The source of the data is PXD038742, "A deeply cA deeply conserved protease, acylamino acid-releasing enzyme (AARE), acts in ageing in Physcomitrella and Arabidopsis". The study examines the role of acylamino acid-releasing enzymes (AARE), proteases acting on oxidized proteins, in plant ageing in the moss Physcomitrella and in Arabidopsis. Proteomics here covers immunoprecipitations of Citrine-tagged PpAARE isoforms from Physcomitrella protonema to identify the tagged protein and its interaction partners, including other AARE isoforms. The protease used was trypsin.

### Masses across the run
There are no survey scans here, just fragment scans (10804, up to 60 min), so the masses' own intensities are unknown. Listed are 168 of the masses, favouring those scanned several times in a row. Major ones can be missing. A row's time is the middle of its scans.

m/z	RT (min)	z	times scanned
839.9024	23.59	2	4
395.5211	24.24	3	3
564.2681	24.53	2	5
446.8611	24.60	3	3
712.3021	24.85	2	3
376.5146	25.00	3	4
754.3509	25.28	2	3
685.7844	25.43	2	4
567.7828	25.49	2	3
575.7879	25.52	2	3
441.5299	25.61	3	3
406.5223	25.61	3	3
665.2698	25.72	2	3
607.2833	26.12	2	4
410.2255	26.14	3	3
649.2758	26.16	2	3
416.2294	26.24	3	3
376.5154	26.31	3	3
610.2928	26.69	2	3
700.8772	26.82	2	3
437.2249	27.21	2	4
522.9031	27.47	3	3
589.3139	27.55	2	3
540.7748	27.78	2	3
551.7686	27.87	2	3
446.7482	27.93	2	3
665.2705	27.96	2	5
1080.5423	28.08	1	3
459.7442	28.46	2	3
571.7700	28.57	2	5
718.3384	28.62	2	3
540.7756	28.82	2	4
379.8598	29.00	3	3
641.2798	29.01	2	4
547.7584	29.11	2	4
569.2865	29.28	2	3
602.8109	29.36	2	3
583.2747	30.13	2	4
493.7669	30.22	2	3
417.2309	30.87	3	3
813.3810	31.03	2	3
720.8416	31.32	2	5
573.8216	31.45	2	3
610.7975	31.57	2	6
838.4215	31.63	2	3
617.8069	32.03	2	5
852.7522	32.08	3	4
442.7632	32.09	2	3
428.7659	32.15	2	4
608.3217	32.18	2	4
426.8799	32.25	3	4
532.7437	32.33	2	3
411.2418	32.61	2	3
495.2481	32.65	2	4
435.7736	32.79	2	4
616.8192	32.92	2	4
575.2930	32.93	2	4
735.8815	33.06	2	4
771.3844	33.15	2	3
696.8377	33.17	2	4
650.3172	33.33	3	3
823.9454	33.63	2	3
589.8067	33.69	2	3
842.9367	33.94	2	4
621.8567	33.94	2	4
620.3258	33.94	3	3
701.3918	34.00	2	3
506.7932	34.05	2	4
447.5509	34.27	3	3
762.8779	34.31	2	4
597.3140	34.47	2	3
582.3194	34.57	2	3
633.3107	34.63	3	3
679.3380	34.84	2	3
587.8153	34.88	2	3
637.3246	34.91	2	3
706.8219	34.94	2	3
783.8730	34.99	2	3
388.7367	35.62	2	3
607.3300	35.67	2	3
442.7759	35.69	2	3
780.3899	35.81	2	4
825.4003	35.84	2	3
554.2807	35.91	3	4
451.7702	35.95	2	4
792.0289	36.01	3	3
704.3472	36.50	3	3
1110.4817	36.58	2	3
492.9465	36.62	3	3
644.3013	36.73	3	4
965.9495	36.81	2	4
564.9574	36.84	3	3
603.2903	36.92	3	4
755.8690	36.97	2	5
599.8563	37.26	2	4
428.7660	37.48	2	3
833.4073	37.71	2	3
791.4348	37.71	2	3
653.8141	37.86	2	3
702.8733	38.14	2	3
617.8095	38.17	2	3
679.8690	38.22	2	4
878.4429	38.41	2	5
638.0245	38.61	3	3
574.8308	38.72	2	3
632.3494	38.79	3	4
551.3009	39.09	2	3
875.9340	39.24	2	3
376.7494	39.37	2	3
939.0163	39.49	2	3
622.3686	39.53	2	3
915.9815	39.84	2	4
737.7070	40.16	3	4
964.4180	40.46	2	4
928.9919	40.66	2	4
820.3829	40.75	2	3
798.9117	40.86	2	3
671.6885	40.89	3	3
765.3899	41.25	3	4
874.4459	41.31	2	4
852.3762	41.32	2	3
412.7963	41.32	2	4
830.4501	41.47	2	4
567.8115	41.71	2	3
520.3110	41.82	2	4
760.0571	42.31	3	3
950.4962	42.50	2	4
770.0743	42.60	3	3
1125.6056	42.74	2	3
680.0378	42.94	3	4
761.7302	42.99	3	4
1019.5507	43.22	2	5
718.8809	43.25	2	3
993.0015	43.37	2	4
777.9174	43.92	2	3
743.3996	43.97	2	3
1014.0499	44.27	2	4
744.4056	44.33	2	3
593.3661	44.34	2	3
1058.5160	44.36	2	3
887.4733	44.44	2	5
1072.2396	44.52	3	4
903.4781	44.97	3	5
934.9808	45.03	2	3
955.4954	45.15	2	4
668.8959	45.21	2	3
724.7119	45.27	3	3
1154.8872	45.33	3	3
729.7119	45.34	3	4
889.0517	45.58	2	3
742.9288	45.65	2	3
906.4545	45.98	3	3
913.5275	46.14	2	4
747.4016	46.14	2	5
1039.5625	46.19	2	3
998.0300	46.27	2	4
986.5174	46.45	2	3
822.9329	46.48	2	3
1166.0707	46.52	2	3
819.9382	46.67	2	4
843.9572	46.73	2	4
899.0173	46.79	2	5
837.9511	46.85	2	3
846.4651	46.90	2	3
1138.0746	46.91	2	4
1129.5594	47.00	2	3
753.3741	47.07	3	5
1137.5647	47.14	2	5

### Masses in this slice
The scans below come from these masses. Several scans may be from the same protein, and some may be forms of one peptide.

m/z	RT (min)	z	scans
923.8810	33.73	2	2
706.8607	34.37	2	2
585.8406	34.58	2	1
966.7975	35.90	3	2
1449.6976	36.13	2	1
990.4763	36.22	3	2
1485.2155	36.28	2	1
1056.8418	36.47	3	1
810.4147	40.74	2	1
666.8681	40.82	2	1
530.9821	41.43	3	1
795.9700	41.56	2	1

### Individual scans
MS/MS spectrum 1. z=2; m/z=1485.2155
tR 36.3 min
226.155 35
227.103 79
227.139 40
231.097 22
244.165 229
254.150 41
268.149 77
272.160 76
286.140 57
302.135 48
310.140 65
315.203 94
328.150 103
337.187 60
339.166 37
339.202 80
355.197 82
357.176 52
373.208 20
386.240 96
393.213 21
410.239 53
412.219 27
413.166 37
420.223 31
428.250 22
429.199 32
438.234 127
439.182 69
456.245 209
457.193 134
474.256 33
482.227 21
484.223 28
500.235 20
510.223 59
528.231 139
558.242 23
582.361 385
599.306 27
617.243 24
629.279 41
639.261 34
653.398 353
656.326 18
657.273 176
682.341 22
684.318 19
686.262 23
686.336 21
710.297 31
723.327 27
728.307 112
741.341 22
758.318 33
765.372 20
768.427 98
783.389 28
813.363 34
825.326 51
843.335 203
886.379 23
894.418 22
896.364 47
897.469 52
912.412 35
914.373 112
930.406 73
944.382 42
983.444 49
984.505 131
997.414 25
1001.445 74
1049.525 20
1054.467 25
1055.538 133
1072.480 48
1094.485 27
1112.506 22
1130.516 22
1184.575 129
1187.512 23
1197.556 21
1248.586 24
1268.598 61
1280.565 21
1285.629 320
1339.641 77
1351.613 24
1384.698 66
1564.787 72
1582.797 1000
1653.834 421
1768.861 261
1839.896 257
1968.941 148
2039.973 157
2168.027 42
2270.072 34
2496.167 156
Labelled peaks:
244.165 → y2
315.203 → y3
386.240 → y4
582.361 → y6
653.398 → y7
768.427 → y8
897.469 → y9
984.505 → y10
1055.538 → y11
1184.575 → y12
1285.629 → y13
1384.698 → y14
1582.797 → y16
1653.834 → y17
1768.861 → y18
1839.896 → y19
1968.941 → y20
2039.973 → y21
2270.072 → y23
2496.167 → y25
1248.586 → y25^2+
272.160 → b3
373.208 → b4
474.256 → b5
1130.516 → b11
226.155 → y2-18
227.139 → y2-17
1268.598 → y13-17
1564.787 → y16-18
254.150 → b3-18
355.197 → b4-18
456.245 → b5-18
682.341 → b7-18
783.389 → b8-18
1112.506 → b11-18
227.103 → int. PE
231.097 → int. ET
302.135 → int. TEA
310.140 → int. TPE-18
328.150 → int. TPE
339.202 → int. APVA
413.166 → int. EDAP
429.199 → int. TTPE
457.193 → int. PETE
528.231 → int. PETEA
599.306 → int. PTVTEA
657.273 → int. PETEAE
Candidate: AVTTTPETEAEADAPTVTEASEDAPVAAPK 0.99

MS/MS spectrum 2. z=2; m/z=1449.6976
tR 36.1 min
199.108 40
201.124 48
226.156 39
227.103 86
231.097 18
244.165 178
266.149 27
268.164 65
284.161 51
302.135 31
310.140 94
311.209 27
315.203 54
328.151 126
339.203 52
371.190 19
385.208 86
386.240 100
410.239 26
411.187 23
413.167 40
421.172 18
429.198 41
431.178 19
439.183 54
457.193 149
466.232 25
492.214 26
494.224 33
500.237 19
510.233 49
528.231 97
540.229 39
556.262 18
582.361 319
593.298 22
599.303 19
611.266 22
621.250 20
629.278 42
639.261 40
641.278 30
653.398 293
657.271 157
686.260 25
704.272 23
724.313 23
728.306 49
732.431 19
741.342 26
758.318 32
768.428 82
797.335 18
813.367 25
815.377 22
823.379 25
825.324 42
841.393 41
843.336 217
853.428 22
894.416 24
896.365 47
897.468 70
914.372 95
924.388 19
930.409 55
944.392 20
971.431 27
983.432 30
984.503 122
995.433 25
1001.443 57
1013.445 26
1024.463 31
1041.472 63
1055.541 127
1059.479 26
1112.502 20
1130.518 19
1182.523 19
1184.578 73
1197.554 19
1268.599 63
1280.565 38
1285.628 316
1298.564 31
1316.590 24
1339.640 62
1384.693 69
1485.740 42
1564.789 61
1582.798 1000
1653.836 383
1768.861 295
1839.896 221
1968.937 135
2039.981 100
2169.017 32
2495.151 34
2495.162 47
Compared with scan 1, this peptide measures about 71.04 Da lighter. Shared peaks include that scan's y13, y14, y16, y17, y18, y19, y20 and y21. Moved by the same mass: that scan's b3 to 201.124 (b2 here), b11 to 1059.479 (b10 here).
Labelled peaks:
244.165 → y2
315.203 → y3
386.240 → y4
582.361 → y6
653.398 → y7
768.428 → y8
897.468 → y9
984.503 → y10
1055.541 → y11
1184.578 → y12
1285.628 → y13
1384.693 → y14
1485.740 → y15
1582.798 → y16
1653.836 → y17
1768.861 → y18
1839.896 → y19
1968.937 → y20
2039.981 → y21
2169.017 → y22
201.124 → b2
1059.479 → b10
1130.518 → b11
1316.590 → b13
226.156 → y2-18
1268.599 → y13-17
1564.789 → y16-18
284.161 → b3-18
385.208 → b4-18
841.393 → b8-18
1041.472 → b10-18
1112.502 → b11-18
1298.564 → b13-18
2495.151 → b25-18
199.108 → int. TP
227.103 → int. PE
231.097 → int. ET
268.164 → int. APV
302.135 → int. TEA
310.140 → int. TPE-18
328.151 → int. TPE
339.203 → int. APVA
413.167 → int. EDAP
429.198 → int. TTPE
431.178 → int. ETEA
457.193 → int. PETE
528.231 → int. PETEA
599.303 → int. PTVTEA
657.271 → int. PETEAE
Candidate: VTTTPETEAEADAPTVTEASEDAPVAAPK 0.99

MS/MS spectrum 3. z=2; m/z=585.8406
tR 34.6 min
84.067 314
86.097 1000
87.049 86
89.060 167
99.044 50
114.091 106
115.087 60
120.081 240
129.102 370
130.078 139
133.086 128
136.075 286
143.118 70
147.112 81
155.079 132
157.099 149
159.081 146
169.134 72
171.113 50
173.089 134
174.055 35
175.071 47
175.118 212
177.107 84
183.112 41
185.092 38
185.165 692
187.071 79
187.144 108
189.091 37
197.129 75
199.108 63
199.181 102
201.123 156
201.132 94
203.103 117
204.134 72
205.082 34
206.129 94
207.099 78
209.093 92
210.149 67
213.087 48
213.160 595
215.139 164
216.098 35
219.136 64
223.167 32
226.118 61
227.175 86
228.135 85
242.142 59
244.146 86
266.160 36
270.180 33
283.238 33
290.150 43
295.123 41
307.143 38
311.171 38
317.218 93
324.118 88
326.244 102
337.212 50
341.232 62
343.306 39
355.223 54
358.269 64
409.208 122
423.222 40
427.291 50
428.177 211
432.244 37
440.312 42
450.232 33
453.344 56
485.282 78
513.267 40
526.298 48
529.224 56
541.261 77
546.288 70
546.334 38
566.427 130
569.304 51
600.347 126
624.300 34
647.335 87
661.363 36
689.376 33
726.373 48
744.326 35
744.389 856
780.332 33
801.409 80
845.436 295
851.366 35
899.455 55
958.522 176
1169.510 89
Labelled peaks:
147.112 → y1
204.134 → y2
317.218 → y3
432.244 → y4
546.288 → y5
647.335 → y6
744.389 → y7
845.436 → y8
423.222 → y8^2+
958.522 → y9
213.160 → b2
326.244 → b3
427.291 → b4
129.102 → y1-18
726.373 → y7-18
185.165 → a2
428.177 → int. PTND
541.261 → int. PTNDL
86.097 → imm. L/I
Candidate: VLITPTNDLGK 0.99

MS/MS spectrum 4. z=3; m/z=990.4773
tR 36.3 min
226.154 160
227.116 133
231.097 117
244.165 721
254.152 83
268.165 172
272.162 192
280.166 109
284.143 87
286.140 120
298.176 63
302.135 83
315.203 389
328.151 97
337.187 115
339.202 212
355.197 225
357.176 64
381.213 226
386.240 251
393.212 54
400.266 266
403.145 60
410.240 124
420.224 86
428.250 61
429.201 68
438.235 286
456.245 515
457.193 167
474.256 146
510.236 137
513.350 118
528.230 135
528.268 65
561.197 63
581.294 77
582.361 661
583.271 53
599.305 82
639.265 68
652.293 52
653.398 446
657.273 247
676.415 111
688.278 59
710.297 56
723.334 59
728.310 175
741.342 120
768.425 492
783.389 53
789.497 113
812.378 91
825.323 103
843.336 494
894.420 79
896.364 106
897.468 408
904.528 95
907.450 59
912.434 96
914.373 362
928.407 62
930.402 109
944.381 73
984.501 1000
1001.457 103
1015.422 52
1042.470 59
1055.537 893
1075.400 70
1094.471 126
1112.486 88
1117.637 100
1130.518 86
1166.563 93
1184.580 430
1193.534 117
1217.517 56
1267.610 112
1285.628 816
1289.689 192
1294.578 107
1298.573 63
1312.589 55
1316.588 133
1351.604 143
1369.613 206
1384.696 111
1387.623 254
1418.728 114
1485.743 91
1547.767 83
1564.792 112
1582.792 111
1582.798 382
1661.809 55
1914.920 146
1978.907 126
The same neutral mass as scan 1, in a different charge state and at about the same time. Recurring here: scan 1's y8, y9, y10, y11, y12, y13, y14 and y16.
Labelled peaks:
244.165 → y2
315.203 → y3
386.240 → y4
582.361 → y6
653.398 → y7
768.425 → y8
897.468 → y9
984.501 → y10
1055.537 → y11
528.268 → y11^2+
1184.580 → y12
1285.628 → y13
1384.696 → y14
1485.743 → y15
1582.798 → y16
272.162 → b3
474.256 → b5
1130.518 → b11
1316.588 → b13
1387.623 → b14
226.154 → y2-18
298.176 → y3-17
1166.563 → y12-18
1267.610 → y13-18
1564.792 → y16-18
254.152 → b3-18
355.197 → b4-18
456.245 → b5-18
783.389 → b8-18
912.434 → b9-18
1298.573 → b13-18
1369.613 → b14-18
231.097 → int. ET
268.165 → int. APV
302.135 → int. TEA
328.151 → int. TPE
339.202 → int. APVA
403.145 → int. ASED
429.201 → int. TTPE
457.193 → int. PETE
528.230 → int. PETEA
599.305 → int. PTVTEA
657.273 → int. PETEAE
Candidate: AVTTTPETEAEADAPTVTEASEDAPVAAPK 0.99

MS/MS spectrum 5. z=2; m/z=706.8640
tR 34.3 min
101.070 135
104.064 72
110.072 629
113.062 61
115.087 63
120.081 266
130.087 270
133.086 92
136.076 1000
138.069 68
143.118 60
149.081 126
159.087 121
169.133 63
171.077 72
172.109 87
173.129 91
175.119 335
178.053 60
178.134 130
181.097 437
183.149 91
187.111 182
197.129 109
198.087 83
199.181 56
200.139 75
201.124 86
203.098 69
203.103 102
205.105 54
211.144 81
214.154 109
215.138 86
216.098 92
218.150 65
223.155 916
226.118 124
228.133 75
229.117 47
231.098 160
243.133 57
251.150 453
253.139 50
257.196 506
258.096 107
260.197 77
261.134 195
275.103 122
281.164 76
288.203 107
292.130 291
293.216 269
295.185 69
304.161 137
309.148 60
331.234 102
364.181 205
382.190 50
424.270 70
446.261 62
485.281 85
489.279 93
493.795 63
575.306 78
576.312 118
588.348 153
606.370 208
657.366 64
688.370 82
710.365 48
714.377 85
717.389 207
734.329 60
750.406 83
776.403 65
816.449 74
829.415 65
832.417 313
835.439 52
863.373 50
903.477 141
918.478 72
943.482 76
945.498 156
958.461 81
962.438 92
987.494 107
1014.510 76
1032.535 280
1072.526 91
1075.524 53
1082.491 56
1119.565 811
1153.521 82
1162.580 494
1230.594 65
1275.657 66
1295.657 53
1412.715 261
Labelled peaks:
260.197 → y2
331.234 → y3
446.261 → y4
575.306 → y5
816.449 → y7
903.477 → y8
1162.580 → y10
1275.657 → y11
251.150 → b2
382.190 → b3
710.365 → b6
1082.491 → b9
1153.521 → b10
130.087 → y1-17
1014.510 → y9-17
364.181 → b3-18
223.155 → a2
1412.715 → precursor
101.070 → imm. Q
110.072 → imm. H
Candidate: HIMQSLQEDALK 0.99

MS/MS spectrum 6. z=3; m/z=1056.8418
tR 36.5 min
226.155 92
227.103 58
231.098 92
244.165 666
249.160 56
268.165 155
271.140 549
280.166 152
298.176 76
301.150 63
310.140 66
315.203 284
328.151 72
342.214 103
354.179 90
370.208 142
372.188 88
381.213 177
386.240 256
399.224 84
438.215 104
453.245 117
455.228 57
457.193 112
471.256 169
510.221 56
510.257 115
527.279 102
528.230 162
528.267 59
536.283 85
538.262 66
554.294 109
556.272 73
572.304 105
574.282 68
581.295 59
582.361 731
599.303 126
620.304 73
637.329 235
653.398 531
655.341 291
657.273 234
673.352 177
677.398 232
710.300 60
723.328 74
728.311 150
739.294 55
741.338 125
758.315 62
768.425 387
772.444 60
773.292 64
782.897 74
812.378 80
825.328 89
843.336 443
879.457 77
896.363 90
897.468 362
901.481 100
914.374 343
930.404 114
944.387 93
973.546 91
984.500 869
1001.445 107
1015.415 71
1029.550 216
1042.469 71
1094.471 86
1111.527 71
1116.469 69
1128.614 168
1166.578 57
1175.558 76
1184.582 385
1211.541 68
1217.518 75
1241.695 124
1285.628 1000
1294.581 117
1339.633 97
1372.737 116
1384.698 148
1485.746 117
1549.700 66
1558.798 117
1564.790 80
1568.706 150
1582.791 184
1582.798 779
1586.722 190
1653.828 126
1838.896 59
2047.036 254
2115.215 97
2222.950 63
Relative to scan 1, the neutral mass is about 199.09 Da heavier. Recurring here: scan 1's y8, y9, y10, y12, y13, y14, y16 and y17. Moved by the same mass: scan 1's b3 to 471.256 (b5 here), b4 to 572.304 (b6 here), b5 to 673.352 (b7 here).
Labelled peaks:
244.165 → y2
315.203 → y3
386.240 → y4
582.361 → y6
653.398 → y7
768.425 → y8
897.468 → y9
984.500 → y10
528.267 → y11^2+
1184.582 → y12
1285.628 → y13
1384.698 → y14
1485.746 → y15
1582.798 → y16
1653.828 → y17
271.140 → b3
370.208 → b4
471.256 → b5
572.304 → b6
673.352 → b7
1586.722 → b16
226.155 → y2-18
298.176 → y3-17
879.457 → y9-18
1166.578 → y12-18
1564.790 → y16-18
782.897 → y16-18^2+
453.245 → b5-18
554.294 → b6-18
655.341 → b7-18
1111.527 → b11-18
1568.706 → b16-18
342.214 → a4
227.103 → int. PE
231.098 → int. ET
268.165 → int. APV
310.140 → int. TPE-18
328.151 → int. TPE
399.224 → int. PTVT
457.193 → int. PETE
528.230 → int. PETEA
599.303 → int. PTVTEA
657.273 → int. PETEAE
Candidate: AQAVTTTPETEAEADAPTVTEASEDAPVAAPK 0.99

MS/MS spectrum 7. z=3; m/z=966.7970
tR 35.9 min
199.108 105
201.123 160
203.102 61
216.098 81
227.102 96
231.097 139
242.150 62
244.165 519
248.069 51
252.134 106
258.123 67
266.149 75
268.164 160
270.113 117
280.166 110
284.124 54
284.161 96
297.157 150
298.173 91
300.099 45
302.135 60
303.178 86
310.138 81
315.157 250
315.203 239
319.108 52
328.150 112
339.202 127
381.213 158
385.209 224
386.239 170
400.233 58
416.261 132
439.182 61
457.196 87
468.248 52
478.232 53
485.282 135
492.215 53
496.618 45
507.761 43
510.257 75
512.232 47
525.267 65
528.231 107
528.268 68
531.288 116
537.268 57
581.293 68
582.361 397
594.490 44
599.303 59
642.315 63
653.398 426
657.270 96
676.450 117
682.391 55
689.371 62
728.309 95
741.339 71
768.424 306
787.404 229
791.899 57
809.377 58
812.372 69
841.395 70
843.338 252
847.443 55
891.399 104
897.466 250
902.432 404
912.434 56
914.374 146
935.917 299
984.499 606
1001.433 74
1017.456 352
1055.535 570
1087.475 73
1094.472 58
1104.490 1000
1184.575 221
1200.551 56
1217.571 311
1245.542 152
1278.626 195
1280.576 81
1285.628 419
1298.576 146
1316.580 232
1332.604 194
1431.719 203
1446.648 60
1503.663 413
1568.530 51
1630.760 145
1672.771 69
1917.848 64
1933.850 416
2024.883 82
The same neutral mass as scan 2, at another charge and at about the same time. Shared peaks include that scan's y6, y7, y8, y9, y10, y11, y12 and y13.
Labelled peaks:
244.165 → y2
315.203 → y3
386.239 → y4
582.361 → y6
653.398 → y7
768.424 → y8
897.466 → y9
984.499 → y10
1055.535 → y11
528.268 → y11^2+
1184.575 → y12
1285.628 → y13
791.899 → y16^2+
201.123 → b2
1245.542 → b12
1316.580 → b13
298.173 → y3-17
284.161 → b3-18
385.209 → b4-18
841.395 → b8-18
912.434 → b9-18
1298.576 → b13-18
242.150 → int. VAA
268.164 → int. APV
284.124 → int. DAP
302.135 → int. TEA
310.138 → int. TPE-18
328.150 → int. TPE
339.202 → int. APVA
528.231 → int. PETEA
599.303 → int. PTVTEA
657.270 → int. PETEAE
Candidate: VTTTPETEAEADAPTVTEASEDAPVAAPK 0.99

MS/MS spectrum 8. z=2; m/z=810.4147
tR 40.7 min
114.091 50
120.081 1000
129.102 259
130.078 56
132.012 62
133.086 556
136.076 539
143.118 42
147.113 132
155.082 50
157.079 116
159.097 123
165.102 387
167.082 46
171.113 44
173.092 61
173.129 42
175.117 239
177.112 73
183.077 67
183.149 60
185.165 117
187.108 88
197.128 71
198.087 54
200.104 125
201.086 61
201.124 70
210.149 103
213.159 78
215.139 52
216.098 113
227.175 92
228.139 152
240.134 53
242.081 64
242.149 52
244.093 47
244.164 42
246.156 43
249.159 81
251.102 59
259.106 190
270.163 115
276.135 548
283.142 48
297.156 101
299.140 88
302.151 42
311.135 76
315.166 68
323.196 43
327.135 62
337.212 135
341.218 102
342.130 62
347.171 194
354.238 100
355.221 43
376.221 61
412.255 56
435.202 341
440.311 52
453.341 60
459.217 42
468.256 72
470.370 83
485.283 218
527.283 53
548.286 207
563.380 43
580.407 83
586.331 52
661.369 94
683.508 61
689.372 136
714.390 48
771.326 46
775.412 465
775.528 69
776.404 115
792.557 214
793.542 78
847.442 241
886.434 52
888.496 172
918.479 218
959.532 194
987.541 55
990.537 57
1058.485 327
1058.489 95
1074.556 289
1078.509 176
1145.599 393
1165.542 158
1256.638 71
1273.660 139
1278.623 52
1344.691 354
Labelled peaks:
147.113 → y1
435.202 → y4
548.286 → y5
661.369 → y6
775.412 → y7
888.496 → y8
959.532 → y9
1074.556 → y10
1145.599 → y11
1273.660 → y12
1344.691 → y13
276.135 → b2
347.171 → b3
129.102 → y1-18
201.124 → y2-17
1256.638 → y12-17
259.106 → b2-17
341.218 → int. INL
412.255 → int. AINL
120.081 → imm. F
Candidate: FQAQADAINLIC(+57.02)GAK 0.99

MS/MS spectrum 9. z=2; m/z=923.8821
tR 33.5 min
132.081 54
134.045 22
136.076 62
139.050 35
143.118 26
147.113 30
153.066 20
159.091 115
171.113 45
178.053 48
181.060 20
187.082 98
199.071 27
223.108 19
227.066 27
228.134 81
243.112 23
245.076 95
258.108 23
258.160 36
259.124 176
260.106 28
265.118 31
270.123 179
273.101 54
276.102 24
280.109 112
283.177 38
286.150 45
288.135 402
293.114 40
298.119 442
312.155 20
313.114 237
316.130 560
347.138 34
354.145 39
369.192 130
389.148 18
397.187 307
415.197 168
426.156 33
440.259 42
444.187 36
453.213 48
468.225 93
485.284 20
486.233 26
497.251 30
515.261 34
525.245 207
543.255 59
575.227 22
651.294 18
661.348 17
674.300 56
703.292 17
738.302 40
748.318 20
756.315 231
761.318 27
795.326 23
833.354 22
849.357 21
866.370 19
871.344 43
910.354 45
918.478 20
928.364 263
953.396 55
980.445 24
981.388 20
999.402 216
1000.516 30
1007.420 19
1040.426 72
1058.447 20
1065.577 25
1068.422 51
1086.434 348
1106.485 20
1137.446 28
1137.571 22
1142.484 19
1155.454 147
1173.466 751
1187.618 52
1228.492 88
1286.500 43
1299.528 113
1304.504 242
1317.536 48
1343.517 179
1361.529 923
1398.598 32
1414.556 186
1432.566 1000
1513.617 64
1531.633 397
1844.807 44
Labelled peaks: -
Candidate: unidentified

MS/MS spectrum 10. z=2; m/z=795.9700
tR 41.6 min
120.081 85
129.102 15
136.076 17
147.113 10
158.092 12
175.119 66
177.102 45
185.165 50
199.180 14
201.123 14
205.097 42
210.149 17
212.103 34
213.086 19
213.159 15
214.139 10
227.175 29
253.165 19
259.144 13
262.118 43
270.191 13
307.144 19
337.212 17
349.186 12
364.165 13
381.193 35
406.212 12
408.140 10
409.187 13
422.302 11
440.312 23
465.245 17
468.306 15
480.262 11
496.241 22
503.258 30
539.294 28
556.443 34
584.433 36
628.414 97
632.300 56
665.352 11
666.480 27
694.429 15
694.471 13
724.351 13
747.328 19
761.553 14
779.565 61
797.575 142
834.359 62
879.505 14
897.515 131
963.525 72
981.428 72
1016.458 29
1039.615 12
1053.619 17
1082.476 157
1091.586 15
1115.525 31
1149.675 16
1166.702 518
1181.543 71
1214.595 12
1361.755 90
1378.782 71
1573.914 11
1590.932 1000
Labelled peaks:
175.119 → y1
628.414 → y5
897.515 → y8
1053.619 → y9
1166.702 → y10
1378.782 → y12
213.159 → b2
694.429 → b6
963.525 → b9
158.092 → y1-17
270.191 → y2-18
879.505 → y8-18
1149.675 → y10-17
1361.755 → y12-17
185.165 → a2
1590.932 → precursor
Candidate: VIPDIRPGDVIQLR 0.90

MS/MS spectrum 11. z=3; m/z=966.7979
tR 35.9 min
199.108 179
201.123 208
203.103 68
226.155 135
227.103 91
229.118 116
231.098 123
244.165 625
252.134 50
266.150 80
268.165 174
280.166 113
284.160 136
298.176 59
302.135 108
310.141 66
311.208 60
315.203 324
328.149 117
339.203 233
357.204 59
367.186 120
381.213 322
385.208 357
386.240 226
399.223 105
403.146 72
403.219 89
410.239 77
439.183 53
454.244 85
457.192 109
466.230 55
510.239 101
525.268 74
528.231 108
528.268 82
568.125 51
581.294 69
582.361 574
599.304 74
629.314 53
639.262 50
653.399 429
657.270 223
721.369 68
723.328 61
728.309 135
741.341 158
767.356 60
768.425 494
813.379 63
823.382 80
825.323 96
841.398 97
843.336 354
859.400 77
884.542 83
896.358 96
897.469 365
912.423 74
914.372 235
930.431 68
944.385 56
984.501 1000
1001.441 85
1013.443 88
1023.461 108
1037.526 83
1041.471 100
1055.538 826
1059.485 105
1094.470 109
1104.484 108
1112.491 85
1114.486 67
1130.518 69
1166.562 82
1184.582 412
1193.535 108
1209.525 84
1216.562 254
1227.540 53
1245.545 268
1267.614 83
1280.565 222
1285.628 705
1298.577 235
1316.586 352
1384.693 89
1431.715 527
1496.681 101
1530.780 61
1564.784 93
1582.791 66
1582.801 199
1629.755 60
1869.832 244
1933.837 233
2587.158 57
The same precursor as scan 7 and at about the same time. Shared peaks include scan 7's y7, y8, y9, y10, y11, y11^2+, y12 and y13.
Labelled peaks:
244.165 → y2
315.203 → y3
386.240 → y4
582.361 → y6
653.399 → y7
768.425 → y8
897.469 → y9
984.501 → y10
1055.538 → y11
528.268 → y11^2+
1184.582 → y12
1285.628 → y13
1384.693 → y14
1582.791 → y16
201.123 → b2
403.219 → b4
629.314 → b6
859.400 → b8
1059.485 → b10
1130.518 → b11
1245.545 → b12
1316.586 → b13
226.155 → y2-18
298.176 → y3-17
1037.526 → y11-18
1166.562 → y12-18
1267.614 → y13-18
1564.784 → y16-18
284.160 → b3-18
385.208 → b4-18
841.398 → b8-18
912.423 → b9-18
1041.471 → b10-18
1227.540 → b12-18
1298.577 → b13-18
1496.681 → b15-18
199.108 → int. TP
203.103 → int. TT
227.103 → int. PE
231.098 → int. ET
268.165 → int. APV
302.135 → int. TEA
310.141 → int. TPE-18
328.149 → int. TPE
339.203 → int. APVA
399.223 → int. PTVT
403.146 → int. ASED
457.192 → int. PETE
528.231 → int. PETEA
599.304 → int. PTVTEA
657.270 → int. PETEAE
Candidate: VTTTPETEAEADAPTVTEASEDAPVAAPK 0.99

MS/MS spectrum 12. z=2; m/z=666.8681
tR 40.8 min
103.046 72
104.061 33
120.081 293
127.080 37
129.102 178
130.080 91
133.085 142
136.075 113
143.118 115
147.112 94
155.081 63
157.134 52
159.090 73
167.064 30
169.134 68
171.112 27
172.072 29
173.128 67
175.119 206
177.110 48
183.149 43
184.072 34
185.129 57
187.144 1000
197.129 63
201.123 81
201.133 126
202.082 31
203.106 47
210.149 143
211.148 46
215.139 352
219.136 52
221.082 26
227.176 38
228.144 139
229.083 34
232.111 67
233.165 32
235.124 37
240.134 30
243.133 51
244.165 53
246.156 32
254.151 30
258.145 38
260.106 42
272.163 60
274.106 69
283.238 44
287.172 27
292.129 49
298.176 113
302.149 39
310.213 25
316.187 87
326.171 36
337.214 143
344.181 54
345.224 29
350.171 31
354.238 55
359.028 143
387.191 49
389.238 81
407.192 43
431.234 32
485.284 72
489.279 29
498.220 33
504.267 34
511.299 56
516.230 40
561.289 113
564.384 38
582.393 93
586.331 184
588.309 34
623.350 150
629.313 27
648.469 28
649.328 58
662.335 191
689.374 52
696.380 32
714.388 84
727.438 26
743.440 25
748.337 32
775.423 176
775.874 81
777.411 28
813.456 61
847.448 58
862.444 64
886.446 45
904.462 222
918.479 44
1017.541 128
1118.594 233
Labelled peaks:
147.112 → y1
389.238 → y3
504.267 → y4
561.289 → y5
662.335 → y6
775.423 → y7
904.462 → y8
1017.541 → y9
1118.594 → y10
215.139 → b2
316.187 → b3
129.102 → y1-18
258.145 → y2-18
886.446 → y8-18
197.129 → b2-18
298.176 → b3-18
187.144 → a2
254.151 → int. LTG-18
272.163 → int. LTG
274.106 → int. TGD
326.171 → int. TLE-18
344.181 → int. TLE
Candidate: TITLELTGDLEK 0.99

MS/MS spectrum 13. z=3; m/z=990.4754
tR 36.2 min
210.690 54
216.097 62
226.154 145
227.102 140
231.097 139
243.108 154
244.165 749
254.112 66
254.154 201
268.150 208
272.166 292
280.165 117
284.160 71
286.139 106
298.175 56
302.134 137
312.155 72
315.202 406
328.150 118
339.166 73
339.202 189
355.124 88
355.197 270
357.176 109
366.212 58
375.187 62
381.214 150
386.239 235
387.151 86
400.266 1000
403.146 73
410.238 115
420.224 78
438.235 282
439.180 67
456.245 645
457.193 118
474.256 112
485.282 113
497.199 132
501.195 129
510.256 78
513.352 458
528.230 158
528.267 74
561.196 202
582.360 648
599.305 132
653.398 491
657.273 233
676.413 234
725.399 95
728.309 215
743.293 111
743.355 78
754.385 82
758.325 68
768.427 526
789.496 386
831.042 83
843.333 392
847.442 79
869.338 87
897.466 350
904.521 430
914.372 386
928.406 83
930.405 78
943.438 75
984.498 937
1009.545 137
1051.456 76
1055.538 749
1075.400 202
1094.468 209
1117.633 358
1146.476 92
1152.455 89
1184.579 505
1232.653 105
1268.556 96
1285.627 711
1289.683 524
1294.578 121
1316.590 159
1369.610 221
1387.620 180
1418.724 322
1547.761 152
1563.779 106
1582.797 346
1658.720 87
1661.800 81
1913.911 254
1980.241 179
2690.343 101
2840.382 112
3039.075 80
The same precursor as scan 4 and at about the same time. Shared peaks include that scan's y8, y9, y10, y11, y11^2+, y12, y13 and y16.
Labelled peaks:
244.165 → y2
315.202 → y3
386.239 → y4
582.360 → y6
653.398 → y7
768.427 → y8
897.466 → y9
984.498 → y10
1055.538 → y11
528.267 → y11^2+
1184.579 → y12
1285.627 → y13
1582.797 → y16
474.256 → b5
1316.590 → b13
1387.620 → b14
226.154 → y2-18
298.175 → y3-17
355.197 → b4-18
456.245 → b5-18
1369.610 → b14-18
227.102 → int. PE
231.097 → int. ET
302.134 → int. TEA
328.150 → int. TPE
339.202 → int. APVA
387.151 → int. AEAD
403.146 → int. ASED
457.193 → int. PETE
528.230 → int. PETEA
599.305 → int. PTVTEA
657.273 → int. PETEAE
Candidate: AVTTTPETEAEADAPTVTEASEDAPVAAPK 0.90

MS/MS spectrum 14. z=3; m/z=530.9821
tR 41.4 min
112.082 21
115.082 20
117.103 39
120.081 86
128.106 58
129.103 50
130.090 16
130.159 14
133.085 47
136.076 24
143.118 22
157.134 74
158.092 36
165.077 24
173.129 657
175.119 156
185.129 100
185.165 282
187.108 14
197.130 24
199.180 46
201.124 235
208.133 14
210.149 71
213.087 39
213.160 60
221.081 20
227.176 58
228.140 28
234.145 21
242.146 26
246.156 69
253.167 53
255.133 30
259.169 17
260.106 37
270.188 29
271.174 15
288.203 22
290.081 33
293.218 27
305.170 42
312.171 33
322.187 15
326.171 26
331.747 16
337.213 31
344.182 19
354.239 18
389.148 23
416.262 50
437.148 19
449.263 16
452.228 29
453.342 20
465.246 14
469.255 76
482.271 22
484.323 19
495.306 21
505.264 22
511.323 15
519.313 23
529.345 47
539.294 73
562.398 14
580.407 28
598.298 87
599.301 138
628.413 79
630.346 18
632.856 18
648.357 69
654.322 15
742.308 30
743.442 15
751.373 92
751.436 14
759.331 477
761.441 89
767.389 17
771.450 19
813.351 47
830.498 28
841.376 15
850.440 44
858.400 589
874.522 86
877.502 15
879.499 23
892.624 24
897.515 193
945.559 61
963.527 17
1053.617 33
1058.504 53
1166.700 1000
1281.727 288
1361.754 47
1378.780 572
Same neutral mass as scan 10, at another charge and at about the same time. Shared peaks include that scan's b2, b9, y1, y5, y8, y9, y10 and y12.
Labelled peaks:
175.119 → y1
288.203 → y2
416.262 → y3
529.345 → y4
628.413 → y5
743.442 → y6
897.515 → y8
449.263 → y8^2+
1053.617 → y9
1166.700 → y10
1281.727 → y11
1378.780 → y12
213.160 → b2
963.527 → b9
482.271 → b9^2+
158.092 → y1-17
271.174 → y2-17
879.499 → y8-18
632.856 → y11-17^2+
1361.754 → y12-17
185.165 → a2
326.171 → int. IPD
Candidate: VIPDIRPGDVIQLR 0.99

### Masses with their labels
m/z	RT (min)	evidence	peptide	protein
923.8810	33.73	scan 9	no label	-
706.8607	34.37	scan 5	HIMQSLQEDALK	Plastid ribosomal protein L19 (A0A2K1IVI1)
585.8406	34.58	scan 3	VLITPTNDLGK	Mcb1
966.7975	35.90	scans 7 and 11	VTTTPETEAEADAPTVTEASEDAPVAAPK	Plastid ribosomal protein L19 (A0A2K1IVI1)
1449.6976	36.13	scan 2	VTTTPETEAEADAPTVTEASEDAPVAAPK	Plastid ribosomal protein L19 (A0A2K1IVI1)
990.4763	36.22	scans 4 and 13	AVTTTPETEAEADAPTVTEASEDAPVAAPK	Plastid ribosomal protein L19 (A0A2K1IVI1)
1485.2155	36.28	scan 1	AVTTTPETEAEADAPTVTEASEDAPVAAPK	Plastid ribosomal protein L19 (A0A2K1IVI1)
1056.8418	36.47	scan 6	AQAVTTTPETEAEADAPTVTEASEDAPVAAPK	Plastid ribosomal protein L19 (A0A2K1IVI1)
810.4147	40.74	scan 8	FQAQADAINLIC(+57.02)GAK	Mcb1
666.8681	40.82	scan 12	TITLELTGDLEK	ACT domain-containing protein (A0A2K1IM05)
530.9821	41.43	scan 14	VIPDIRPGDVIQLR	Plastid ribosomal protein L19 (A0A2K1IVI1)
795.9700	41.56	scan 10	VIPDIRPGDVIQLR	Plastid ribosomal protein L19 (A0A2K1IVI1)

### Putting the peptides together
- Scans 1, 2, 4, 5, 6, 7, 10, 11, 13 and 14: 5 peptides of Plastid ribosomal protein L19 (LOC112273357, A0A2K1IVI1, Physcomitrium patens). These scans cover residues 72-103, 113-124 and 131-144 of its 224 residues.
- Scans 3 and 8: 2 peptides of 26S proteasome non-ATPase regulatory subunit 4 homolog (Mcb1, Q9LM05, Physcomitrium patens). These scans cover residues 26-40 and 61-71 of its 414 residues.